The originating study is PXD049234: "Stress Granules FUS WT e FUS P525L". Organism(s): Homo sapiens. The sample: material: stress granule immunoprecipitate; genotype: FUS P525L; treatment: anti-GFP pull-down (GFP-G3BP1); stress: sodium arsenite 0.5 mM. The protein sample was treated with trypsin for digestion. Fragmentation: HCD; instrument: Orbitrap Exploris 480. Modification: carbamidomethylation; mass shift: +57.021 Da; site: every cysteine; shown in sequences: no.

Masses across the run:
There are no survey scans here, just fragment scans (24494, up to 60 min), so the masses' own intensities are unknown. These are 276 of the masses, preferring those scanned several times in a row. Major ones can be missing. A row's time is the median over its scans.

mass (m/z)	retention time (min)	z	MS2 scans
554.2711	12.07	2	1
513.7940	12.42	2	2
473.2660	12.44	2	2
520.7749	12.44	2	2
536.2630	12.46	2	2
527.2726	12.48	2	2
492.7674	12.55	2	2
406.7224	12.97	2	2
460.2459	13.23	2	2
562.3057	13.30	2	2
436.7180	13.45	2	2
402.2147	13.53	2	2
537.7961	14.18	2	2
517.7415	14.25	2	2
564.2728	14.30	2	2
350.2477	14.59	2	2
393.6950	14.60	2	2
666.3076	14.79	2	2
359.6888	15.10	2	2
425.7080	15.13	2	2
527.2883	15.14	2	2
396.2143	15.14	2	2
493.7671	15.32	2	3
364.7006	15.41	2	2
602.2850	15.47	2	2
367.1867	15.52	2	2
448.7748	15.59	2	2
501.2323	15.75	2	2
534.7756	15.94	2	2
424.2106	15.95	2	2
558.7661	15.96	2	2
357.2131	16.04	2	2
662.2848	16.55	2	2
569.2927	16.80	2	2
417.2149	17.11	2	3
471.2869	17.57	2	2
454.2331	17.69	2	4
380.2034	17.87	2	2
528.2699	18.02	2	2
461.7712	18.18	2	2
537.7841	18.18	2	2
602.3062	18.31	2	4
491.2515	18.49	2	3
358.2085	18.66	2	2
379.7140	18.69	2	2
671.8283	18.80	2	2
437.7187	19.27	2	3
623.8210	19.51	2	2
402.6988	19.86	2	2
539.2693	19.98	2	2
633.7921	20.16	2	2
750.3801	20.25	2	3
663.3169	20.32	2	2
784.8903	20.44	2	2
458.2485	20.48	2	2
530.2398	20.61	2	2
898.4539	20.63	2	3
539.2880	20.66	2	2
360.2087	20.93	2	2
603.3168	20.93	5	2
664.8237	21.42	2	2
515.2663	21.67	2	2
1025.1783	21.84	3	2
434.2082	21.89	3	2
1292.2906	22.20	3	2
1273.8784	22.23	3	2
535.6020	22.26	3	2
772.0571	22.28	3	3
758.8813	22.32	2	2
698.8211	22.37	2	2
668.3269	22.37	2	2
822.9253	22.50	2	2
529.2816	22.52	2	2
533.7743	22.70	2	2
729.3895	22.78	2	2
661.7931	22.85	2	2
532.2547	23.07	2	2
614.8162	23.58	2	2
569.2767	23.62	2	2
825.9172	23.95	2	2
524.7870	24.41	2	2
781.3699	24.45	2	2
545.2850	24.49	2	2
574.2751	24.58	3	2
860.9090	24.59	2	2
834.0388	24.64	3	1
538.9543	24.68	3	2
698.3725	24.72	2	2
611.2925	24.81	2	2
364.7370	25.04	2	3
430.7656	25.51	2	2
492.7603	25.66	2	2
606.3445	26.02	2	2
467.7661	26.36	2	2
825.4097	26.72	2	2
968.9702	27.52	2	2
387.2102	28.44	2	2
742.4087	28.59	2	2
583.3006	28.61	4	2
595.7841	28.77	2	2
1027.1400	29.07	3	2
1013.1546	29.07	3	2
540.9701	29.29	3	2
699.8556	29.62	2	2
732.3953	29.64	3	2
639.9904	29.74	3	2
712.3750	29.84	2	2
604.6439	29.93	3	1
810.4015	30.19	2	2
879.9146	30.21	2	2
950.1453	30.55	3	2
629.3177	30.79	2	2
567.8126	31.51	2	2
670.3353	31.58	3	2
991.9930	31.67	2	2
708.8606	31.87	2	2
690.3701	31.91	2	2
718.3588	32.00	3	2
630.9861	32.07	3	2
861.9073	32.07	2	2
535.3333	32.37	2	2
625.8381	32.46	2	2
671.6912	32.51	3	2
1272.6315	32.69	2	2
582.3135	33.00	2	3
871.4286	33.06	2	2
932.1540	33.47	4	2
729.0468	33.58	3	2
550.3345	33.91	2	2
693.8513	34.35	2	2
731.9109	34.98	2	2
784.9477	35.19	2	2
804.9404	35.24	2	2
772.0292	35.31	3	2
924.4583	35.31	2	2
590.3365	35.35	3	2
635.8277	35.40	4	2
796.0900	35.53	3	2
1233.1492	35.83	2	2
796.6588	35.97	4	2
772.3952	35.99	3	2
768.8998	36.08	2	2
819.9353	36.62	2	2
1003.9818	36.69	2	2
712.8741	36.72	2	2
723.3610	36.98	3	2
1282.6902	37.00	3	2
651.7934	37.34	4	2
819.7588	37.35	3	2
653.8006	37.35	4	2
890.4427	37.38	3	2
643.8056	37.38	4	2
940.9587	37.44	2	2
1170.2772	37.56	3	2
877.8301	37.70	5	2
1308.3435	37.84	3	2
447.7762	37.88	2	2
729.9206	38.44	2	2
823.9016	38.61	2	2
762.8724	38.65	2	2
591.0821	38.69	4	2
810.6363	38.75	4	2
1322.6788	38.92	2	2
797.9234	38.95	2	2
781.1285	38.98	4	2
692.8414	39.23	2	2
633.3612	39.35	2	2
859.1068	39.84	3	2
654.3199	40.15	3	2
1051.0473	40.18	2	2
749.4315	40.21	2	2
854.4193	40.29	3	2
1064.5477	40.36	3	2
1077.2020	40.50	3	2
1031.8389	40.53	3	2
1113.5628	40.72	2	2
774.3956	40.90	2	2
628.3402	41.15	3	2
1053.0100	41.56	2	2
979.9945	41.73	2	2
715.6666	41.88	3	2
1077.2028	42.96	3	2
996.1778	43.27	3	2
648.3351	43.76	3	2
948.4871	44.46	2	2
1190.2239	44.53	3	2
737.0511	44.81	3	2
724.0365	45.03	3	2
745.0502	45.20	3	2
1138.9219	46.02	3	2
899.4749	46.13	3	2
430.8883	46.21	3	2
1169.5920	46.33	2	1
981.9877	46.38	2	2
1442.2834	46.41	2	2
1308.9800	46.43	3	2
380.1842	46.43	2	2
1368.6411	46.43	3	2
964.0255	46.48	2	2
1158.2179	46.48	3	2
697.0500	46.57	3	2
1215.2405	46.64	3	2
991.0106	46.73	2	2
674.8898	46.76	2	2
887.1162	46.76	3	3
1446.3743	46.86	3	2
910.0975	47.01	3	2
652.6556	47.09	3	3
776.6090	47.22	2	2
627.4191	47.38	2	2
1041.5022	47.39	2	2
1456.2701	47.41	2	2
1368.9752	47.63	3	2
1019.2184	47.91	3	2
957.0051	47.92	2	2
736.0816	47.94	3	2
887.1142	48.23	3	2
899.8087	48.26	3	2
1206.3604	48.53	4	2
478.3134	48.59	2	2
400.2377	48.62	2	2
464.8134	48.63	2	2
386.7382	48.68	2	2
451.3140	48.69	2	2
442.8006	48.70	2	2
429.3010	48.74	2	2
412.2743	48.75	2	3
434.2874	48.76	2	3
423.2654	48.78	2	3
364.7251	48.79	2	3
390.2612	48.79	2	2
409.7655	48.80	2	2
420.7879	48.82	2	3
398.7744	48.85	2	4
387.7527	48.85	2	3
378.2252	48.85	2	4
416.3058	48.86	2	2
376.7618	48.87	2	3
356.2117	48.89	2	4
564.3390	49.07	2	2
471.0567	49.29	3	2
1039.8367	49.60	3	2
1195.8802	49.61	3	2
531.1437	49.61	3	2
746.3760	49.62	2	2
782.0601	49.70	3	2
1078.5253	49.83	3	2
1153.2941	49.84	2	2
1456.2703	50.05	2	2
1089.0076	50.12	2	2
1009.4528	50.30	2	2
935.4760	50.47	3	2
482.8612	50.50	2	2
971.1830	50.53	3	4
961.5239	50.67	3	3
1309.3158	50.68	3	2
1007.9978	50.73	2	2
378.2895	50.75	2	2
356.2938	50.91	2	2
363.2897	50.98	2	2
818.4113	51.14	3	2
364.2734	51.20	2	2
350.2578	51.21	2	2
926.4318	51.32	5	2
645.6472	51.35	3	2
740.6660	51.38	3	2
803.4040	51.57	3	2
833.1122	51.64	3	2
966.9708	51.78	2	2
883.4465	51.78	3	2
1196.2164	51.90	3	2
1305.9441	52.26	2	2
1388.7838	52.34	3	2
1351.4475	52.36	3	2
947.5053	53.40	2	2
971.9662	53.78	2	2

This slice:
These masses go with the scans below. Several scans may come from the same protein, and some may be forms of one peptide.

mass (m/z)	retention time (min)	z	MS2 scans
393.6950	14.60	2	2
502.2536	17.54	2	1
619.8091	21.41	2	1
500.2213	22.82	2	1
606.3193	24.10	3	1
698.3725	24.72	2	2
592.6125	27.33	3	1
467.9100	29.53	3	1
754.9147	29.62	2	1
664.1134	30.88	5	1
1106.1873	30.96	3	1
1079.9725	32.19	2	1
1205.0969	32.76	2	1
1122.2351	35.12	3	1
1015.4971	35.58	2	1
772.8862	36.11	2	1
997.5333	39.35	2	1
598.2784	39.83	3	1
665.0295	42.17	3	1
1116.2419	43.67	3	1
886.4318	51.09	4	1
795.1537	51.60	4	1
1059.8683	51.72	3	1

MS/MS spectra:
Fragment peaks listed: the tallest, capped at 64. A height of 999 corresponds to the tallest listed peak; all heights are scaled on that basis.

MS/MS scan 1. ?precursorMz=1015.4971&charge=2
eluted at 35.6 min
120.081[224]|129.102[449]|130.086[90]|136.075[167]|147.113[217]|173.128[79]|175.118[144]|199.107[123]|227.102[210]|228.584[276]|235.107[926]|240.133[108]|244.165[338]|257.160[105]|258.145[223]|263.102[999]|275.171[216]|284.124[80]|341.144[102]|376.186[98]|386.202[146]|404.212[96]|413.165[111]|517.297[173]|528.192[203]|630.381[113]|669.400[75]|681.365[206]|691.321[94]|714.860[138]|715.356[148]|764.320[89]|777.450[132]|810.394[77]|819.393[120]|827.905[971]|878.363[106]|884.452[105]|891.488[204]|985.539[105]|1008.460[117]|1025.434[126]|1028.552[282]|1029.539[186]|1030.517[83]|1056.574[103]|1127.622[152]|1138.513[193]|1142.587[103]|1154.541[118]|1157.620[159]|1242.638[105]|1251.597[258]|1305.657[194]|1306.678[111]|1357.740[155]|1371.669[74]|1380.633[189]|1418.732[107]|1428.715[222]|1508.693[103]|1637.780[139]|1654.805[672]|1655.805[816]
Assignments:
120.081,imm(F)
129.102,y1-H2O
130.086,y1-NH3
147.113,y1
199.107,PE-CO internal
227.102,PE internal
235.107,a2
257.160,y2-H2O
258.145,y2-NH3
263.102,b2
275.171,y2
284.124,PEG internal
376.186,b3
386.202,y3-H2O
404.212,y3
413.165,PEGE internal
517.297,y4
528.192,PEGED internal
630.381,y5
714.860,y12++
715.356,y12++ isotope
777.450,y6
819.393,y14-NH3++
827.905,y14++
884.452,y15++
891.488,y7
1028.552,y8
1127.622,y9
1242.638,y10
1428.715,y12
1637.780,y14-NH3
1654.805,y14
1655.805,y14 isotope
Candidate: DFLPEGEDVHNFLLEQK
P(correct): 0.99
Protein: Eukaryotic translation initiation factor 4 gamma 3 (EIF4G3, O43432)

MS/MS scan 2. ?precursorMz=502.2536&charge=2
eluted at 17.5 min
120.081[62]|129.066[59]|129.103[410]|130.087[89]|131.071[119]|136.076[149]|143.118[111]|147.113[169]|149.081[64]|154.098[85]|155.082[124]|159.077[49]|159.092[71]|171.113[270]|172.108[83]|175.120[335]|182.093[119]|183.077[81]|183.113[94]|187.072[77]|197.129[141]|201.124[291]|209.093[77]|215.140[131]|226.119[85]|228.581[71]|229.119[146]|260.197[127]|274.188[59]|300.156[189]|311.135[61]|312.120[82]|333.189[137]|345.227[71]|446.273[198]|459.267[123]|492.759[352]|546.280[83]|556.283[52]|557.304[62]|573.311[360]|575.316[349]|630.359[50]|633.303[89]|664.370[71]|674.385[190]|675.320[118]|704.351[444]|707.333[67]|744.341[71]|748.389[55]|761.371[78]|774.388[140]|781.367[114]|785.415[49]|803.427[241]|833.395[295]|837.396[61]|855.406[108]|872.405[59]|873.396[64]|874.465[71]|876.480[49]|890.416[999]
Assignments:
143.118,a2
171.113,b2
175.120,y1
274.188,y2
300.156,b3
345.227,y3
459.267,y4
556.283,y5-NH3
573.311,y5
704.351,y6
833.395,y7
872.405,y8-H2O
873.396,y8-NH3
890.416,y8
Candidate: LGEMNNAVR
P(correct): 0.99
Protein: Centrosomal protein of 70 kDa (CEP70, Q8NHQ1)

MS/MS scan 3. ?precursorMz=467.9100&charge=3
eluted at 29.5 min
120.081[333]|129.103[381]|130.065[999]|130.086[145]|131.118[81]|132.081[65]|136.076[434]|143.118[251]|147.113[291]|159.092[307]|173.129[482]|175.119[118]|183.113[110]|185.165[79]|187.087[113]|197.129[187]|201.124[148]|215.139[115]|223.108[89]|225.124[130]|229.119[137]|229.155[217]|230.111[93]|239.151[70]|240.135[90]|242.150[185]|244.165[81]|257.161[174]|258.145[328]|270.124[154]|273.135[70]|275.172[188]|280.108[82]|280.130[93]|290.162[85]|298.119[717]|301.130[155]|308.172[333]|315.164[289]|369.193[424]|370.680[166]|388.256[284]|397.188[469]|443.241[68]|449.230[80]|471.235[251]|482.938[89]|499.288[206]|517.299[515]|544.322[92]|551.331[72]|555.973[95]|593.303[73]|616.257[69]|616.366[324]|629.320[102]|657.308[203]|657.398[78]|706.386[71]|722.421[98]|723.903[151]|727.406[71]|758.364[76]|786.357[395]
Assignments:
129.103,y1-H2O
130.086,y1-NH3
136.076,imm(Y)
143.118,a2
147.113,y1
159.092,imm(W)
257.161,y2-H2O
258.145,y2-NH3
275.172,y2
290.162,b3-H2O
308.172,b3
388.256,y3
443.241,a4
471.235,b4
499.288,y4-H2O
517.299,y4
616.366,y5
629.320,a5
657.308,b5
727.406,y6-H2O
758.364,a6
786.357,b6
Candidate: GIHYWEVELQK
P(correct): 0.99
Protein: E3 ubiquitin/ISG15 ligase TRIM25 (TRIM25, Q14258)

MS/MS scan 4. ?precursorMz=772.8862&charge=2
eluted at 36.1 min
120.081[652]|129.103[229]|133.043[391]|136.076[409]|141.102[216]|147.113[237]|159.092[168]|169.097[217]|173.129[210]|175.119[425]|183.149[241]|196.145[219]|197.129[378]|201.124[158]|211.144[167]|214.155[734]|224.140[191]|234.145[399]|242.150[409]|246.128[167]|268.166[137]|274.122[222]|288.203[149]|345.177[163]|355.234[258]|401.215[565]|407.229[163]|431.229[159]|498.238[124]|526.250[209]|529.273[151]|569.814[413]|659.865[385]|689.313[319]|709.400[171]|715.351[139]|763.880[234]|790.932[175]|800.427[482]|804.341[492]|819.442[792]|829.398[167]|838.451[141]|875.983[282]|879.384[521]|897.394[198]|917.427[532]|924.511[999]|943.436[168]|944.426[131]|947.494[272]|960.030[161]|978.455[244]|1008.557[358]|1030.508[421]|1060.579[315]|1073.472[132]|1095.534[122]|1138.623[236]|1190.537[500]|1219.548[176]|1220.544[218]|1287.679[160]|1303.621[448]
Assignments:
129.103,y1-H2O
133.043,imm(C(cam))
136.076,imm(Y)
147.113,y1
214.155,a2
224.140,b2-H2O
234.145,y2
242.150,b2
345.177,y3-H2O
355.234,b3
498.238,b4-NH3
526.250,y4
689.313,y5
763.880,parent-H2O++
804.341,y6
838.451,b7-H2O
917.427,y7
1030.508,y8
1190.537,y9
1303.621,y10
Candidate: QLLCLIDYYESK
P(correct): 0.99
Protein: Centrosomal protein of 70 kDa (CEP70, Q8NHQ1)

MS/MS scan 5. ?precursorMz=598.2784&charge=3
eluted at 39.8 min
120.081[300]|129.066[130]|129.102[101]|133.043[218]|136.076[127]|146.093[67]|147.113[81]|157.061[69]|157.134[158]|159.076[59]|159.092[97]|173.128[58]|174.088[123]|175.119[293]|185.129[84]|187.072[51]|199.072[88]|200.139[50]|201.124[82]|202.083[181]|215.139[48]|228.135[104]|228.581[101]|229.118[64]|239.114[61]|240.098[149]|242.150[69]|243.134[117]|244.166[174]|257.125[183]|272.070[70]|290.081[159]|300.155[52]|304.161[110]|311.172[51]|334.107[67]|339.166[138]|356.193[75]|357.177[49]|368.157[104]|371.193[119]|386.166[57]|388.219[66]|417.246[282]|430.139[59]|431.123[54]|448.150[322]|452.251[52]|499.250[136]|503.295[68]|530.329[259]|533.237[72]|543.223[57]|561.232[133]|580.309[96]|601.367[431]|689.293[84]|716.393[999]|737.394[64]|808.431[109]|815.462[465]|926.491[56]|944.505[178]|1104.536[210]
Assignments:
133.043,imm(C(cam))
157.134,AL-CO internal
159.076,DA-CO internal
174.088,a2
175.119,y1
185.129,AL internal
187.072,DA internal
201.124,DI-CO internal
202.083,b2
215.139,LE-CO internal
229.118,DI internal
242.150,IQ internal
243.134,LE internal
272.070,CE-H2O internal
290.081,CE internal
300.155,DAL internal
304.161,y2
334.107,SMD internal
357.177,DIQ internal
417.246,y3
430.139,b4-H2O
431.123,b4-NH3
448.150,b4
530.329,y4
533.237,a5
543.223,b5-H2O
561.232,b5
601.367,y5
689.293,b6
716.393,y6
815.462,y7
926.491,y8-H2O
944.505,y8
1104.536,y9
Candidate: NSMDIQCEVDALLER
P(correct): 0.99
Protein: Kinesin-like protein KIF23 (KIF23, Q02241)

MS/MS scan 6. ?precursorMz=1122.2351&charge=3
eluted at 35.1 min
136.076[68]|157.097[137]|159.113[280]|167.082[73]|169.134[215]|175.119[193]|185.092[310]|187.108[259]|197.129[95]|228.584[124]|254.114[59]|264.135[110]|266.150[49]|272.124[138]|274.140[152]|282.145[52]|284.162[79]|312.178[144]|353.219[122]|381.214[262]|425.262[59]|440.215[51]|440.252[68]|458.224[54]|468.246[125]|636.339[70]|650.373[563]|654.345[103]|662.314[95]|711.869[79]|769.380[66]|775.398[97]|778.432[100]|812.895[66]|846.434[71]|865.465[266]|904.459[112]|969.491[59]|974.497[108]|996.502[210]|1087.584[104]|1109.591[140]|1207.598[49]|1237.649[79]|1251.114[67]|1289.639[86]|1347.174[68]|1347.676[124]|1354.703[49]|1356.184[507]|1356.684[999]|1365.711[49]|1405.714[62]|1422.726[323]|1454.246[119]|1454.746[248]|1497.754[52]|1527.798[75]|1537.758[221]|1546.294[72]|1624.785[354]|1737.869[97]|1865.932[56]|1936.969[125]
Assignments:
136.076,imm(Y)
157.097,SP-CO internal
159.113,a2
167.082,SP-H2O internal
169.134,PV-CO internal
175.119,y1
185.092,SP internal
187.108,b2
197.129,PV internal
254.114,SPS-H2O internal
264.135,PSP-H2O internal
266.150,VSP-H2O internal
272.124,SPS internal
274.140,b3
282.145,PSP internal
284.162,VSP internal
312.178,y2
381.214,PSPV internal
425.262,y3
440.215,b5-H2O
458.224,b5
636.339,b7-H2O
650.373,y5
654.345,b7
662.314,PLSSNY internal
711.869,y12++
769.380,y13++
778.432,y6
812.895,y14++
865.465,y7
996.502,y8
1109.591,y9
1207.598,y21++
1237.649,y10
1251.114,y22++
1347.174,y24-H2O++
1347.676,y24-H2O++ isotope
1356.184,y24++
1356.684,y24++ isotope
1365.711,y11
1405.714,y25++
1422.726,y12
1454.246,y26++
1454.746,y26++ isotope
1497.754,y27++
1537.758,y13
1546.294,y28++
1624.785,y14
1737.869,y15
1865.932,y16
1936.969,y17
Candidate: SVSPSPVPLSSNYIAQISN[Deamidated]GQQLMSQPQLHR
P(correct): 0.99
Protein: Kinesin-like protein KIF23 (KIF23, Q02241)

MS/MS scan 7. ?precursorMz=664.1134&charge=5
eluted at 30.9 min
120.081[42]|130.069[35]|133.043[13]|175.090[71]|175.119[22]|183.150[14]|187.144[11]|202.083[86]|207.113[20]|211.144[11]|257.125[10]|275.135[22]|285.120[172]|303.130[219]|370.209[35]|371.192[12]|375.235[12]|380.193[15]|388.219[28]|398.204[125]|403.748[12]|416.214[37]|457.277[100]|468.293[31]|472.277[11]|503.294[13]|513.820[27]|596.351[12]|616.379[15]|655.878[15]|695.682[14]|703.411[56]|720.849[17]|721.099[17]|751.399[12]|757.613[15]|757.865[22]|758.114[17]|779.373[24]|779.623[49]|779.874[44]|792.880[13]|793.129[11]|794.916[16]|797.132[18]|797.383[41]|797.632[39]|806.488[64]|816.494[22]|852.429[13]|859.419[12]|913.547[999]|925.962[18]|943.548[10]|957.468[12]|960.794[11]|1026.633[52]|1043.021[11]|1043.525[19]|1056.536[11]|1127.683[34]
Assignments:
120.081,imm(F)
133.043,imm(C(cam))
175.090,a2
175.119,y1
403.748,y7++
468.293,y4
472.277,y8++
596.351,y5
695.682,y18+++
751.399,y13++
794.916,y14++
806.488,y7
852.429,y15++
925.962,y16++
943.548,y8
960.794,y24+++
1043.021,y18++
1043.525,y18++ isotope
Candidate: MASFCQEHLQPHFDSPAFQDHPLQPPVR
P(correct): 0.90
Protein: E3 ubiquitin/ISG15 ligase TRIM25 (TRIM25, Q14258)

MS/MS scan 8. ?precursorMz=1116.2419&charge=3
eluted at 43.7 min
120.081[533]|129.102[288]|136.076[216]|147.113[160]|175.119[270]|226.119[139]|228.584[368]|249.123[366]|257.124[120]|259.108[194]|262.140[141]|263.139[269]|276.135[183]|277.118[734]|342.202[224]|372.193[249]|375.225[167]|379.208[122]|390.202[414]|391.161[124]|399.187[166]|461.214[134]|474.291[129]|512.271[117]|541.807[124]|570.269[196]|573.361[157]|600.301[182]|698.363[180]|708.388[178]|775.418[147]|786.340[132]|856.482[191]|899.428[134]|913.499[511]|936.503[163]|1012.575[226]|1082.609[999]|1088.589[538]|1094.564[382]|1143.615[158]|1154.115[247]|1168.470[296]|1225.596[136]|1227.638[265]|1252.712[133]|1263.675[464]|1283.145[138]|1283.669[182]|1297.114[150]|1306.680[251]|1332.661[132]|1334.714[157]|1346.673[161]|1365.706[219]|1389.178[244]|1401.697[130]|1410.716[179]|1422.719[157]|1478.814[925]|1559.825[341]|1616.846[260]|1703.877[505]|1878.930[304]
Assignments:
120.081,imm(F)
129.102,y1-H2O
147.113,y1
249.123,a2
259.108,b2-H2O
262.140,y2
276.135,FQ internal
277.118,b2
342.202,LLD internal
372.193,b3-H2O
375.225,y3
379.208,y7-H2O++
390.202,b3
391.161,DFQ internal
474.291,y4
512.271,PISDV internal
541.807,y10++
570.269,PACIQ internal
573.361,y5
600.301,b5-H2O
698.363,PACIQK internal
775.418,y7
1082.609,y10
1088.589,y20++
1154.115,y21++
1227.638,y22++
1252.712,y12
1422.719,y25++
1478.814,y14
Candidate: EFLLDFQFMPACIQKPEGLPPISDVVLDK
P(correct): 0.99
Protein: Eukaryotic translation initiation factor 4 gamma 3 (EIF4G3, O43432)
Probably mixed in: DTVTISGPQAPVFEFVEQLR [z=2] - y1 175.119, y10 1263.675, y11 1334.714, y13 1559.825, y14 1616.846, y15 1703.877

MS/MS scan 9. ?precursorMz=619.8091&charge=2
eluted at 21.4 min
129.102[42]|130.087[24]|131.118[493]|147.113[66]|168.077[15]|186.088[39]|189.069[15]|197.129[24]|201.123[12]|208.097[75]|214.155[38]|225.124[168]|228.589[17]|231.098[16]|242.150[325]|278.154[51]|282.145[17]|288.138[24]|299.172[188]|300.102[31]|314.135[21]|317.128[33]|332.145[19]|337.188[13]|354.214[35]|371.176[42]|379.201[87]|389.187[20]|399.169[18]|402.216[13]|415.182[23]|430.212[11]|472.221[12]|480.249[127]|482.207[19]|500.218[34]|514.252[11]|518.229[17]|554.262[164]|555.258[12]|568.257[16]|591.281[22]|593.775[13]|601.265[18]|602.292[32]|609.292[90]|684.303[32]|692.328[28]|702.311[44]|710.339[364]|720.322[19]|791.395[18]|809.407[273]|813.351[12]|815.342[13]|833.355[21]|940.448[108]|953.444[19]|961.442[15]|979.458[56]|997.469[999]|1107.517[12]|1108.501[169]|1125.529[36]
Assignments:
129.102,y1-H2O
130.087,y1-NH3
147.113,y1
186.088,QG internal
189.069,GM internal
201.123,VT internal
214.155,a2
225.124,b2-NH3
231.098,TE internal
242.150,b2
278.154,y2
282.145,b3-NH3
288.138,GMV internal
299.172,b3
314.135,TET-H2O internal
317.128,QGM internal
332.145,TET internal
379.201,y3
389.187,GMVT internal
402.216,a4
430.212,b4
480.249,y4
554.262,y10-H2O++
591.281,y5-H2O
609.292,y5
692.328,y6-H2O
710.339,y6
791.395,y7-H2O
809.407,y7
940.448,y8
979.458,y9-H2O
997.469,y9
1107.517,y10-H2O
1108.501,y10-NH3
1125.529,y10
Candidate: LQGMVTETTMK
P(correct): 0.99
Protein: Kinesin-like protein KIF23 (KIF23, Q02241)

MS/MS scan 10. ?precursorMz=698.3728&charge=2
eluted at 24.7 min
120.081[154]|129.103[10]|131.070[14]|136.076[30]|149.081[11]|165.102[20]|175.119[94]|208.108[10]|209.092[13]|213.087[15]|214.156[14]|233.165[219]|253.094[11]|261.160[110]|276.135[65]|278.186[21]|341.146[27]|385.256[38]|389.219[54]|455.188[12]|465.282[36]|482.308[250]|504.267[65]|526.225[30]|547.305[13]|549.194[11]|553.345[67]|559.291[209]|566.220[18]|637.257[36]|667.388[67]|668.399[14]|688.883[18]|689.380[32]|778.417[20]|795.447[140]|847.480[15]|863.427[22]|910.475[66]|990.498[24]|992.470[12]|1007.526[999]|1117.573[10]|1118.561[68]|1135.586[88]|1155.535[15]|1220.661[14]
Assignments:
120.081,imm(F)
175.119,y1
213.087,PD internal
233.165,a2
261.160,b2
276.135,FQ internal
341.146,QPD internal
385.256,y3
389.219,b3
455.188,PDQN internal
465.282,y4-NH3
482.308,y4
504.267,y9++
526.225,PDQNA internal
553.345,y5
559.291,y10-H2O++
667.388,y6
778.417,y7-NH3
795.447,y7
910.475,y8
990.498,y9-NH3
1007.526,y9
1117.573,y10-H2O
1118.561,y10-NH3
1135.586,y10
Candidate: LFQPDQNAPPIR
P(correct): 0.99
Protein: Kinesin-like protein KIF23 (KIF23, Q02241)

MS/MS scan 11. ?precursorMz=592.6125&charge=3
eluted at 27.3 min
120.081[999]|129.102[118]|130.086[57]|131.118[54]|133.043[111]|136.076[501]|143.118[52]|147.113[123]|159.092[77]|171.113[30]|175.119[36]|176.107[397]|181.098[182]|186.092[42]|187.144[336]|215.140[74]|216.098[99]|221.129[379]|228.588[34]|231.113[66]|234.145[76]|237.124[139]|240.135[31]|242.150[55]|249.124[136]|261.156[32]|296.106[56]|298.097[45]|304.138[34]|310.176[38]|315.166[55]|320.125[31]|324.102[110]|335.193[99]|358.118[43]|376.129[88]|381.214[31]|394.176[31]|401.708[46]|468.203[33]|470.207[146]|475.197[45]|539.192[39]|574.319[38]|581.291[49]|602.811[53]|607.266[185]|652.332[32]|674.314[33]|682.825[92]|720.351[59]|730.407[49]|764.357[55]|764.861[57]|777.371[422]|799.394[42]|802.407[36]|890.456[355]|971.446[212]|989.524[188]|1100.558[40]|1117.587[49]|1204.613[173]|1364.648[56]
Assignments:
120.081,imm(F)
129.102,y1-H2O
130.086,y1-NH3
133.043,imm(C(cam))
136.076,imm(Y)
143.118,LG-CO internal
147.113,y1
171.113,LG internal
216.098,SQ internal
221.129,a2
231.113,b2-H2O
249.124,b2
296.106,YC-CO internal
298.097,HC internal
304.138,y4++
310.176,y2
315.166,SQV internal
324.102,YC internal
358.118,CSQ-H2O internal
376.129,CSQ internal
394.176,b3-H2O
468.203,GLHC internal
470.207,y3
475.197,CSQV internal
539.192,YCSQ internal
602.811,y10++
607.266,y4
674.314,y11-NH3++
682.825,y11++
720.351,y5
764.357,y12++
764.861,y12++ isotope
777.371,y6
890.456,y7
989.524,y8
1100.558,y9-NH3
1117.587,y9
1204.613,y10
1364.648,y11
Candidate: FTYCSQVLGLHCYK
P(correct): 0.99
Protein: E3 ubiquitin/ISG15 ligase TRIM25 (TRIM25, Q14258)

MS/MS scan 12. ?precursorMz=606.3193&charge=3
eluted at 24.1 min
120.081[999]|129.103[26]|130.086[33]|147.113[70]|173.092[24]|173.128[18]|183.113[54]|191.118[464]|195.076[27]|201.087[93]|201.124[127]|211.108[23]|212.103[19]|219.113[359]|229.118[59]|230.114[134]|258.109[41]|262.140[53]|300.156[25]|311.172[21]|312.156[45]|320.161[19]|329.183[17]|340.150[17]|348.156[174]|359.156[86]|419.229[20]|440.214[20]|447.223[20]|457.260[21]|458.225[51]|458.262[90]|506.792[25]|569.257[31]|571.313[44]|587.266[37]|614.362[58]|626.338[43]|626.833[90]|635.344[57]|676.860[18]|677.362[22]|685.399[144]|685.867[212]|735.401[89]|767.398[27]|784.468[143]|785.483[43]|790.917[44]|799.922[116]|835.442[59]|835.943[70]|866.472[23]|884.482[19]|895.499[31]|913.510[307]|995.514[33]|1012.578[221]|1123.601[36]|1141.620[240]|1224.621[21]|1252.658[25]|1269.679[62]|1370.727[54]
Assignments:
120.081,imm(F)
129.103,y1-H2O
130.086,y1-NH3
147.113,y1
173.092,AE-CO internal
173.128,VT-CO internal
183.113,VT-H2O internal
191.118,a2
201.087,AE internal
201.124,VT internal
211.108,EV-H2O internal
212.103,TQ-H2O internal
219.113,b2
229.118,EV internal
230.114,TQ internal
258.109,QE internal
262.140,y2
300.156,AEV internal
311.172,VTQ-H2O internal
312.156,PVD internal
320.161,a3
329.183,VTQ internal
348.156,b3
359.156,TQE internal
419.229,a4
447.223,b4
457.260,y8++
458.225,EVTQ internal
458.262,y4
506.792,y9++
571.313,y10++
614.362,y5
626.338,y11-H2O++
626.833,y11-NH3++
635.344,y11++
676.860,y12-H2O++
677.362,y12-H2O++ isotope
685.399,y6
685.867,y12++
735.401,y13++
784.468,y7
790.917,y14-H2O++
799.922,y14++
835.442,y15++
835.943,y15++ isotope
895.499,y8-H2O
913.510,y8
1012.578,y9
1123.601,y10-H2O
1141.620,y10
1252.658,y11-NH3
1269.679,y11
1370.727,y12
Candidate: FAEVTQEVEVARPVDK
P(correct): 0.99
Protein: Kinesin-like protein KIF23 (KIF23, Q02241)

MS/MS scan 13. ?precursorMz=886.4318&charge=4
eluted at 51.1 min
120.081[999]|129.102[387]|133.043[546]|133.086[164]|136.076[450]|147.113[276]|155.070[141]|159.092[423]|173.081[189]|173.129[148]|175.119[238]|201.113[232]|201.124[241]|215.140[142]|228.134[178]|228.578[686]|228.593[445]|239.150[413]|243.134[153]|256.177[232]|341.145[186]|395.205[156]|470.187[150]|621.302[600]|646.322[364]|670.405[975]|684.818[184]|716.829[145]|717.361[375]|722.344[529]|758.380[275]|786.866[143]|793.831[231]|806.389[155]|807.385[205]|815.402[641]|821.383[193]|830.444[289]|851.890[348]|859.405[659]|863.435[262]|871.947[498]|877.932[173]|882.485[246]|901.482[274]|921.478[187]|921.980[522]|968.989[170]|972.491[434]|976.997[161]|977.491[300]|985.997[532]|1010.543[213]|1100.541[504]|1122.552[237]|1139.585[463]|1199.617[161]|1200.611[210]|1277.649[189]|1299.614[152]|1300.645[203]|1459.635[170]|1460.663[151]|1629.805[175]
Assignments:
120.081,b2-NH3++
133.043,imm(C(cam))
136.076,imm(Y)
173.129,TV-CO internal
175.119,y1
201.124,TV internal
215.140,IE-CO internal
228.134,IN internal
239.150,b2-NH3
243.134,IE internal
256.177,b2
341.145,PDQ internal
395.205,y3
470.187,PDQE internal
621.302,y5
670.405,b6
722.344,y6
758.380,y13++
786.866,b13++
806.389,y14-H2O++
815.402,y14++
859.405,y7
863.435,y15-NH3++
871.947,y15++
882.485,b8
921.478,y16++
972.491,y8
976.997,y17-H2O++
977.491,y17-NH3++
985.997,y17++
1010.543,b9
1100.541,y9
1122.552,y19++
1139.585,b10
1199.617,y10
1200.611,y10 isotope
1299.614,b11
1300.645,y11
1459.635,b12
1629.805,y14
Candidate: VRPLGFPDQECCIEVINNTTVQLHTPEGYR
P(correct): 0.99
Protein: Kinesin-like protein KIF23 (KIF23, Q02241)

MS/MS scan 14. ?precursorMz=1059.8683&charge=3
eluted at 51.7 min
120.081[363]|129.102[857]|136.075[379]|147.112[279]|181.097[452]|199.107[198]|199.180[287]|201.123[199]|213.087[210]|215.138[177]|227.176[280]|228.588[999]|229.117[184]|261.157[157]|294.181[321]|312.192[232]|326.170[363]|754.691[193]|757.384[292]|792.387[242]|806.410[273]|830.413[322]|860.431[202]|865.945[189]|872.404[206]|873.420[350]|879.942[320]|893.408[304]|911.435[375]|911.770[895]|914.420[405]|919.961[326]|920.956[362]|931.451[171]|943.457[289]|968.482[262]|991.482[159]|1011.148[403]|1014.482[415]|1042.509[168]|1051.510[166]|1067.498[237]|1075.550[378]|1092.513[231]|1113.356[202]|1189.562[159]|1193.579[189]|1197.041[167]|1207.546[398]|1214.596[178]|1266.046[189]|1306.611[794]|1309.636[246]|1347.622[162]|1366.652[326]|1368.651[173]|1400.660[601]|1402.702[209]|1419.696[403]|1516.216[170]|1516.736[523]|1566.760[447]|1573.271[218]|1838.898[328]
Assignments:
120.081,b2-H2O++
129.102,y1-H2O
147.112,y1
261.157,y2
806.410,b14++
860.431,y7
879.942,b15++
914.420,b8
991.482,y8
1042.509,b9
1092.513,y9
1207.546,y10
1306.611,y11
1419.696,y12
1516.216,b26++
1516.736,y26-NH3++
1566.760,y13
Candidate: KQDENEGIKVEDLLFIVDTMLEEVENK
P(correct): 0.90
Protein: Centrosomal protein of 70 kDa (CEP70, Q8NHQ1)

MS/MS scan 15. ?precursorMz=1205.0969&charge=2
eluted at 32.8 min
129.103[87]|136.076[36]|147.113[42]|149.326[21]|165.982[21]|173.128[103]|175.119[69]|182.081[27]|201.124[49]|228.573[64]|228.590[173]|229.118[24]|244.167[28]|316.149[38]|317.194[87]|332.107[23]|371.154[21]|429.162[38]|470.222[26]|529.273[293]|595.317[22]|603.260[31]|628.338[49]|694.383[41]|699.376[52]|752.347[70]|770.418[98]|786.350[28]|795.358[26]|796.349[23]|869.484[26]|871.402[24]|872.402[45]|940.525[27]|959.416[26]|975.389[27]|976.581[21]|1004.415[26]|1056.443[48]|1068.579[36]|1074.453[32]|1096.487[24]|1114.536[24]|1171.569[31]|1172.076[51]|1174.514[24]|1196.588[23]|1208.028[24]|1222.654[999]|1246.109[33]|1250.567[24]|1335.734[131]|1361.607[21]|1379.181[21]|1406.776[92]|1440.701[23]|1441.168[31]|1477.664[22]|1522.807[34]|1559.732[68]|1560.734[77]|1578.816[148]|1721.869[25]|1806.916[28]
Assignments:
175.119,y1
201.124,a2
229.118,b2
316.149,b3
317.194,y3
470.222,b5-H2O
529.273,y5
603.260,b6
628.338,y6
699.376,y7
770.418,y8
869.484,y9
940.525,y10
1056.443,b11-H2O
1068.579,y12
1074.453,b11
1196.588,parent-NH3++
1222.654,y14
1335.734,y15
1406.776,y16
1578.816,y18
1806.916,y20
Candidate: VESTADDLGDALPGGAAVAAVPDAAR
P(correct): 0.99
Protein: Ribosomal oxygenase 1 (RIOX1, Q9H6W3)

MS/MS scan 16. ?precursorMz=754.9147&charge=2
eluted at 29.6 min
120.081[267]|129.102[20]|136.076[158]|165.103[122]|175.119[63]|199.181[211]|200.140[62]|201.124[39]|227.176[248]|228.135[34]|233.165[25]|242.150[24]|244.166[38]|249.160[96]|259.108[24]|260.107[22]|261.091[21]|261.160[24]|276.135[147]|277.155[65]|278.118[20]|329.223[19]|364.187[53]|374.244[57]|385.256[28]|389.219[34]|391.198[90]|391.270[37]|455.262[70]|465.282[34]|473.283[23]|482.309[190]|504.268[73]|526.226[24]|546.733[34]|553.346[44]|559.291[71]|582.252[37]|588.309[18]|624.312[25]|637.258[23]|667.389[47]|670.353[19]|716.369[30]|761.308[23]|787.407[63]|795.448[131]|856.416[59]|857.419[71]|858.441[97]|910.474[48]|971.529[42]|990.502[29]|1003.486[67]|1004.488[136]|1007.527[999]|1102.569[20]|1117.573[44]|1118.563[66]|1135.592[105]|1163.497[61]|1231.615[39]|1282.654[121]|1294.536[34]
Relative to scan 10, the neutral mass is about 113.08 Da heavier. Shared peaks include that scan's y4, y5, y6, y7, y8, y9, y9++ and y10. Shifted by that mass: that scan's b2 to 374.244 (b3 here).
Assignments:
120.081,imm(F)
175.119,y1
199.181,a2
227.176,b2
233.165,LF-CO internal
261.160,LF internal
276.135,FQ internal
374.244,b3
385.256,y3
389.219,LFQ internal
465.282,y4-NH3
482.309,y4
504.268,y9++
526.226,PDQNA internal
553.346,y5
559.291,y10-H2O++
667.389,y6
795.448,y7
910.474,y8
990.502,y9-NH3
1007.527,y9
1117.573,y10-H2O
1118.563,y10-NH3
1135.592,y10
1282.654,y11
Candidate: LLFQPDQNAPPIR
P(correct): 0.99
Protein: Kinesin-like protein KIF23 (KIF23, Q02241)
Probably mixed in: ADRDESSPYAAMLAAQDVAQR [z=3] - y4 473.283, y5 588.309, y6 716.369, b7 761.308, y7 787.407, y8 858.441, y9 971.529, y10 1102.569, b11 1163.497, b12 1294.536

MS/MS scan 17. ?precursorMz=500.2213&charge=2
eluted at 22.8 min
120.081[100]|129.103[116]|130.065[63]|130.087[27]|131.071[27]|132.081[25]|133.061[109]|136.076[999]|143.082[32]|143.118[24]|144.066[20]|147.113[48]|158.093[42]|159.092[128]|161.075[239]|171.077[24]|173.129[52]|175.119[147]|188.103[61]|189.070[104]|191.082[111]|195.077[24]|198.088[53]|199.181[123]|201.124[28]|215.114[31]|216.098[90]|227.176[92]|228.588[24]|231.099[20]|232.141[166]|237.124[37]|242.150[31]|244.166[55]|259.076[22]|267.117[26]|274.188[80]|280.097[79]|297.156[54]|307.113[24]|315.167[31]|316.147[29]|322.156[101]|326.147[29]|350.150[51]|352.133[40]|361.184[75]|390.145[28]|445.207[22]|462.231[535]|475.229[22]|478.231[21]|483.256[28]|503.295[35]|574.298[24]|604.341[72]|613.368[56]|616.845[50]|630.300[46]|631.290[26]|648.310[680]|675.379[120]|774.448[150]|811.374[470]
Assignments:
136.076,imm(Y)
158.093,y1-NH3
159.092,imm(W)
161.075,a2
175.119,y1
189.070,b2
215.114,y2-NH3
231.099,TE internal
232.141,y2
316.147,y5-NH3++
322.156,YW-CO internal
350.150,YW internal
352.133,b3
361.184,y3
445.207,y4-NH3
462.231,y4
630.300,y5-H2O
631.290,y5-NH3
648.310,y5
811.374,y6
Candidate: GMYWTEGR
P(correct): 0.99
Protein: Kinesin-like protein KIF23 (KIF23, Q02241)

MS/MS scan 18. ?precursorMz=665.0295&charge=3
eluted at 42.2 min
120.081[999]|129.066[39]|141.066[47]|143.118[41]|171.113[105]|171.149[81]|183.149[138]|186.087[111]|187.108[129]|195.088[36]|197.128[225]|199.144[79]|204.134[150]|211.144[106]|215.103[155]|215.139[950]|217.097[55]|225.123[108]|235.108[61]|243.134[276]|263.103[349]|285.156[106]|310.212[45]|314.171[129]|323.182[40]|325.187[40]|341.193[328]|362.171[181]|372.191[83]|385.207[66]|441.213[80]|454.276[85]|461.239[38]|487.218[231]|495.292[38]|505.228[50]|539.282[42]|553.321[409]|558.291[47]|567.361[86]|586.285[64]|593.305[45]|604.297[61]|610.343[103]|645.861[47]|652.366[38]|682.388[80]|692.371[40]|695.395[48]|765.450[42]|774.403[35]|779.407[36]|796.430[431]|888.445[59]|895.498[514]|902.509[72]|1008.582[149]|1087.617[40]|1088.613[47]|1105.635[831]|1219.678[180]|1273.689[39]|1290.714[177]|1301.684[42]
Assignments:
120.081,imm(F)
143.118,VA-CO internal
171.113,VA internal
171.149,VV-CO internal
183.149,PL-CO internal
186.087,AN internal
187.108,y2-NH3
195.088,HG internal
199.144,VV internal
204.134,y2
211.144,PL internal
215.103,DV internal
215.139,a2
225.123,b2-H2O
235.108,FD-CO internal
243.134,b2
263.103,FD internal
285.156,VAN internal
310.212,PLV internal
314.171,DVV internal
323.182,y3-H2O
325.187,NPL internal
341.193,y3
362.171,FDV internal
372.191,b3-H2O
385.207,DVVA internal
454.276,y4
461.239,FDVV internal
487.218,b4-H2O
505.228,b4
539.282,PLVND internal
553.321,y10++
567.361,y5
586.285,b5-H2O
604.297,b5
610.343,y11++
645.861,y12++
652.366,PLVNDL internal
682.388,y6
695.395,y13++
774.403,b7
779.407,y7-NH3
796.430,y7
888.445,b8
895.498,y8
1008.582,y9
1087.617,y10-H2O
1088.613,y10-NH3
1105.635,y10
1219.678,y11
1273.689,y12-NH3
1290.714,y12
Candidate: ELFDVVANPLVNDLIHGK
P(correct): 0.99
Protein: Kinesin-like protein KIF23 (KIF23, Q02241)

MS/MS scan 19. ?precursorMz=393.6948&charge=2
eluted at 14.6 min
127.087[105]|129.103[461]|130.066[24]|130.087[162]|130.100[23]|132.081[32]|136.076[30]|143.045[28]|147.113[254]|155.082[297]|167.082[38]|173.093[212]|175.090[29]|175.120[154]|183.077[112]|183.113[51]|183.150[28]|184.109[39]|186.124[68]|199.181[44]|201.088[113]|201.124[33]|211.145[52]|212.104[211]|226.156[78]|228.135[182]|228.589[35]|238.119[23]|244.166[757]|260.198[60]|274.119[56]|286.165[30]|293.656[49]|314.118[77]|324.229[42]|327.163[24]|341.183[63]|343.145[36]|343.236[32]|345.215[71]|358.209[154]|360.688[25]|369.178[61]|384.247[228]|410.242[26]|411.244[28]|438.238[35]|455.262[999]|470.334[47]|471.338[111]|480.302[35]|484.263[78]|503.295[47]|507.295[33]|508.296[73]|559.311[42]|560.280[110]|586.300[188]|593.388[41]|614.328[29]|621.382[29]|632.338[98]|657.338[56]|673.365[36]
Assignments:
129.103,y1-H2O
130.087,y1-NH3
147.113,y1
173.093,a2
183.077,b2-H2O
184.109,PN-CO internal
201.088,b2
212.104,PN internal
226.156,y2-H2O
228.135,y4++
244.166,y2
293.656,y5++
314.118,b3-H2O
341.183,y3-NH3
343.145,MPN internal
358.209,y3
438.238,y4-NH3
455.262,y4
586.300,y5
657.338,y6
Candidate: EAMPNPK
P(correct): 0.99
Protein: Kinesin-like protein KIF23 (KIF23, Q02241)

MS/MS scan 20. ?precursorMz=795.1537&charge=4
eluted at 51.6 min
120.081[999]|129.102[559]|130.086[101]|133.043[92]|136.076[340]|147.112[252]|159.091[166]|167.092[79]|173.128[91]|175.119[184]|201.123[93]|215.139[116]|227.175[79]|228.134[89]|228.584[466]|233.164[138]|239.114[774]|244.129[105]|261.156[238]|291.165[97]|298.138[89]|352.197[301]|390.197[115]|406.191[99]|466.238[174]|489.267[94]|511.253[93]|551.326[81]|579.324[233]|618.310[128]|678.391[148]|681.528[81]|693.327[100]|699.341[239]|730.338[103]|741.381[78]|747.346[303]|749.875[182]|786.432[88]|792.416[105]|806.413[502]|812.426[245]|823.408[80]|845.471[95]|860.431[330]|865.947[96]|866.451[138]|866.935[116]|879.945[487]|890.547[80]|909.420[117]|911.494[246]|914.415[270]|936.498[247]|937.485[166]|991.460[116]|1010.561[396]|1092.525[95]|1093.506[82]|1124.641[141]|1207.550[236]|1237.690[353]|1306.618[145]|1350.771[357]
Same neutral mass as scan 14, in a different charge state and at about the same time. Recurring here: that scan's b15++, y1, y2, y7, y8, y9, y10 and y11.
Assignments:
120.081,b2-H2O++
129.102,y1-H2O
130.086,y1-NH3
147.112,y1
244.129,y2-NH3
261.156,y2
390.197,y3
489.267,y4
618.310,y5
693.327,b12++
730.338,y6-NH3
747.346,y6
749.875,b13++
806.413,b14++
860.431,y7
879.945,b15++
914.415,b8
936.498,b16++
991.460,y8
1092.525,y9
1207.550,y10
1306.618,y11
Candidate: KQDENEGIKVEDLLFIVDTMLEEVENK
P(correct): 0.99
Protein: Centrosomal protein of 70 kDa (CEP70, Q8NHQ1)

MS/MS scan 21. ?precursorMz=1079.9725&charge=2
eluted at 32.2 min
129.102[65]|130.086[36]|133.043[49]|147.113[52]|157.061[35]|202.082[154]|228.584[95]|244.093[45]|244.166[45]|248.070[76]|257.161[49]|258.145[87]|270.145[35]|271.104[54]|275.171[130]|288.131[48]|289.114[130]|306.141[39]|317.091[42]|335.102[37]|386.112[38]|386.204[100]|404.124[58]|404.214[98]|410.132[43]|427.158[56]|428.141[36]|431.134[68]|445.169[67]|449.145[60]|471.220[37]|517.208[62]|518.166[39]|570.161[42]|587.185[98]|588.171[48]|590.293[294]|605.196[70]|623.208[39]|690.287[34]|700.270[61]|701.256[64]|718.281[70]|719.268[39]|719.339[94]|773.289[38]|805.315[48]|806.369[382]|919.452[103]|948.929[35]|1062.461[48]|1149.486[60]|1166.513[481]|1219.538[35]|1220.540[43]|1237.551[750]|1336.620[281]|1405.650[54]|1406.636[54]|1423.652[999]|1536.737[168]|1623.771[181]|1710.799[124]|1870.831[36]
Assignments:
129.102,y1-H2O
130.086,y1-NH3
133.043,imm(C(cam))
147.113,y1
202.082,b2
248.070,SC internal
257.161,y2-H2O
258.145,y2-NH3
271.104,b3-H2O
275.171,y2
289.114,b3
317.091,SCS-H2O internal
335.102,SCS internal
386.204,y3-H2O
404.214,y3
427.158,EWE-H2O internal
431.134,b4-H2O
445.169,EWE internal
449.145,b4
518.166,b5-H2O
590.293,y4
605.196,b6-H2O
623.208,b6
718.281,b7-H2O
719.268,b7-NH3
719.339,y5
805.315,b8-H2O
806.369,y6
919.452,y7
1062.461,b11-H2O
1149.486,y9-NH3
1166.513,y9
1219.538,y10-H2O
1220.540,y10-H2O isotope
1237.551,y10
1336.620,y11
1405.650,y12-H2O
1406.636,y12-NH3
1423.652,y12
1536.737,y13
1623.771,y14
1710.799,y15
1870.831,y16
Candidate: SNSCSSISVASCISEWEQK
P(correct): 0.99
Protein: Kinesin-like protein KIF23 (KIF23, Q02241)

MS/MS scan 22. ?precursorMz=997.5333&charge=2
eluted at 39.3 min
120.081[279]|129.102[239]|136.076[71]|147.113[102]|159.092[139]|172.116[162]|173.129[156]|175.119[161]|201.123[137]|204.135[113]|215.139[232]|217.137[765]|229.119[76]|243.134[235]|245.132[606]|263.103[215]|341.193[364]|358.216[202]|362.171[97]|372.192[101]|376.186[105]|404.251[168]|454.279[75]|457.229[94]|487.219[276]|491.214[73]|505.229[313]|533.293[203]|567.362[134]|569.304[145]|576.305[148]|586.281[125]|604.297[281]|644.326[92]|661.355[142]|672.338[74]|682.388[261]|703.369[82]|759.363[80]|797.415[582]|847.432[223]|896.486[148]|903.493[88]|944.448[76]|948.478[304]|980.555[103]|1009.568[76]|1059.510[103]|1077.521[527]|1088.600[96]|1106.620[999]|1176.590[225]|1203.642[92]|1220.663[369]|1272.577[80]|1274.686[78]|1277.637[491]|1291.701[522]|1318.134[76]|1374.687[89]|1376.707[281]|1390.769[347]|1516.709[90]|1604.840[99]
Relative to scan 18, the neutral mass is about 0.99 Da heavier. The peaks in common include scan 18's b2, b4, b5, y2, y3, y4, y5 and y6. Shifted by that mass: scan 18's y7 to 797.415, y8 to 896.486, y9 to 1009.568, y10 to 1106.620, y11 to 1220.663.
Assignments:
120.081,imm(F)
129.102,y1-H2O
147.113,y1
201.123,DL-CO internal
204.135,y2
215.139,a2
229.119,DL internal
243.134,b2
263.103,FD internal
341.193,y3
362.171,FDV internal
372.192,b3-H2O
376.186,LFD internal
454.279,y4
457.229,N[Deamidated]DLI internal
487.219,b4-H2O
505.229,b4
567.362,y5
576.305,a5
604.297,b5
682.388,y6
703.369,b6
797.415,y7
896.486,y8
1009.568,y9
1088.600,y10-H2O
1106.620,y10
1203.642,y11-NH3
1220.663,y11
1291.701,y12
1390.769,y13
Candidate: ELFDVVANPLVN[Deamidated]DLIHGK
P(correct): 0.99
Protein: Kinesin-like protein KIF23 (KIF23, Q02241)

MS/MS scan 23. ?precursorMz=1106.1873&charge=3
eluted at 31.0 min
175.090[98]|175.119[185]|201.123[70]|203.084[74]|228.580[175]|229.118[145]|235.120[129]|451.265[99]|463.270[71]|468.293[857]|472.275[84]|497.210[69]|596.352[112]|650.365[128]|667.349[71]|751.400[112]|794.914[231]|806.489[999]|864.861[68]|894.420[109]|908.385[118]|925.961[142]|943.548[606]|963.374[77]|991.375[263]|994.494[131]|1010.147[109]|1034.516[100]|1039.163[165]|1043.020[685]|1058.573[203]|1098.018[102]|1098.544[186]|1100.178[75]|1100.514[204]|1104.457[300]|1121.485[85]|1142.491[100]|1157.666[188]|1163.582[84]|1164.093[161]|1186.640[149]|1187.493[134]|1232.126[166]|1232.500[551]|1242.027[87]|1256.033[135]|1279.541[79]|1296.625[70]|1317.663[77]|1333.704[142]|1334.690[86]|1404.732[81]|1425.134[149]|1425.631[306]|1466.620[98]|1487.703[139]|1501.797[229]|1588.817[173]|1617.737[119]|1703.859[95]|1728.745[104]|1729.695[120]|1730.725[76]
The same neutral mass as scan 7, at another charge and at about the same time. The peaks in common include scan 7's y5, y7, y8, y8++, y13++, y14++, y16++ and y18++.
Assignments:
175.090,a2
175.119,y1
203.084,b2
235.120,PH internal
451.265,y4-NH3
468.293,y4
472.275,y8++
596.352,y5
667.349,y11++
751.400,y13++
794.914,y14++
806.489,y7
864.861,b14++
908.385,b15++
925.961,y16++
943.548,y8
991.375,b8
994.494,y17++
1034.516,y18-NH3++
1043.020,y18++
1058.573,y9
1098.544,y19-NH3++
1100.178,parent-H2O+++
1100.514,parent-NH3+++
1104.457,b9
1121.485,b19-NH3++
1163.582,y20++
1164.093,y20++ isotope
1186.640,y10
1187.493,b20++
1232.126,y21++
1232.500,b10
1256.033,b21++
1296.625,y22++
1333.704,y11
1404.732,y12
1425.134,b24++
1425.631,b24++ isotope
1466.620,b12
1501.797,y13
1588.817,y14
1703.859,y15
1728.745,b14
Candidate: MASFCQEHLQPHFDSPAFQDHPLQPPVR
P(correct): 0.99
Protein: E3 ubiquitin/ISG15 ligase TRIM25 (TRIM25, Q14258)

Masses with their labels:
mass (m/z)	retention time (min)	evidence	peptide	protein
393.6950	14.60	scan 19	EAMPNPK	KIF23
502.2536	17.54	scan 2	LGEMNNAVR	CEP70
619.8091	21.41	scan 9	LQGMVTETTMK	KIF23
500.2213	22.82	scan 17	GMYWTEGR	KIF23
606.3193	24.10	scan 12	FAEVTQEVEVARPVDK	KIF23
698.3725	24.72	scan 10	LFQPDQNAPPIR	KIF23
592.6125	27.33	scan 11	FTYCSQVLGLHCYK	TRIM25
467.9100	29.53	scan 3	GIHYWEVELQK	TRIM25
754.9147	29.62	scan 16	LLFQPDQNAPPIR	KIF23
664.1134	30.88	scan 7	MASFCQEHLQPHFDSPAFQDHPLQPPVR	TRIM25
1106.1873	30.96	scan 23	MASFCQEHLQPHFDSPAFQDHPLQPPVR	TRIM25
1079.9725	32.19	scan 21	SNSCSSISVASCISEWEQK	KIF23
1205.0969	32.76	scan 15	VESTADDLGDALPGGAAVAAVPDAAR	RIOX1
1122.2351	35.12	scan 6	SVSPSPVPLSSNYIAQISN[Deamidated]GQQLMSQPQLHR	KIF23
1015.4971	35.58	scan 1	DFLPEGEDVHNFLLEQK	EIF4G3
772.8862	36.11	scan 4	QLLCLIDYYESK	CEP70
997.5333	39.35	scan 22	ELFDVVANPLVN[Deamidated]DLIHGK	KIF23
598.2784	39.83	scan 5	NSMDIQCEVDALLER	KIF23
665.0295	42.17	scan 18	ELFDVVANPLVNDLIHGK	KIF23
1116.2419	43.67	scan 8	EFLLDFQFMPACIQKPEGLPPISDVVLDK	EIF4G3
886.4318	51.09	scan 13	VRPLGFPDQECCIEVINNTTVQLHTPEGYR	KIF23
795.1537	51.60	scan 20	KQDENEGIKVEDLLFIVDTMLEEVENK	CEP70
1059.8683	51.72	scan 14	KQDENEGIKVEDLLFIVDTMLEEVENK	CEP70

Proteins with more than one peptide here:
- Scans 1 and 8: 2 peptides of Eukaryotic translation initiation factor 4 gamma 3 (EIF4G3, O43432). These scans cover residues 627-655 and 1385-1401 of its 1585 residues.
- Scans 2, 4, 14 and 20: 3 peptides of Centrosomal protein of 70 kDa (CEP70, Q8NHQ1). These scans cover residues 212-223, 428-454 and 496-504 of its 597 residues.
- Scans 3, 7, 11 and 23: 3 peptides of E3 ubiquitin/ISG15 ligase TRIM25 (TRIM25, Q14258). These scans cover residues 123-150, 495-508 and 510-520 of its 630 residues.
- Scans 5, 6, 9, 10, 12, 13, 16, 17, 18, 19, 21 and 22: 11 peptides of Kinesin-like protein KIF23 (KIF23, Q02241). These scans cover residues 32-61, 87-104, 159-173, 177-183, 429-444, 614-624, 682-712, 714-732, 767-774 and 794-806 of its 960 residues.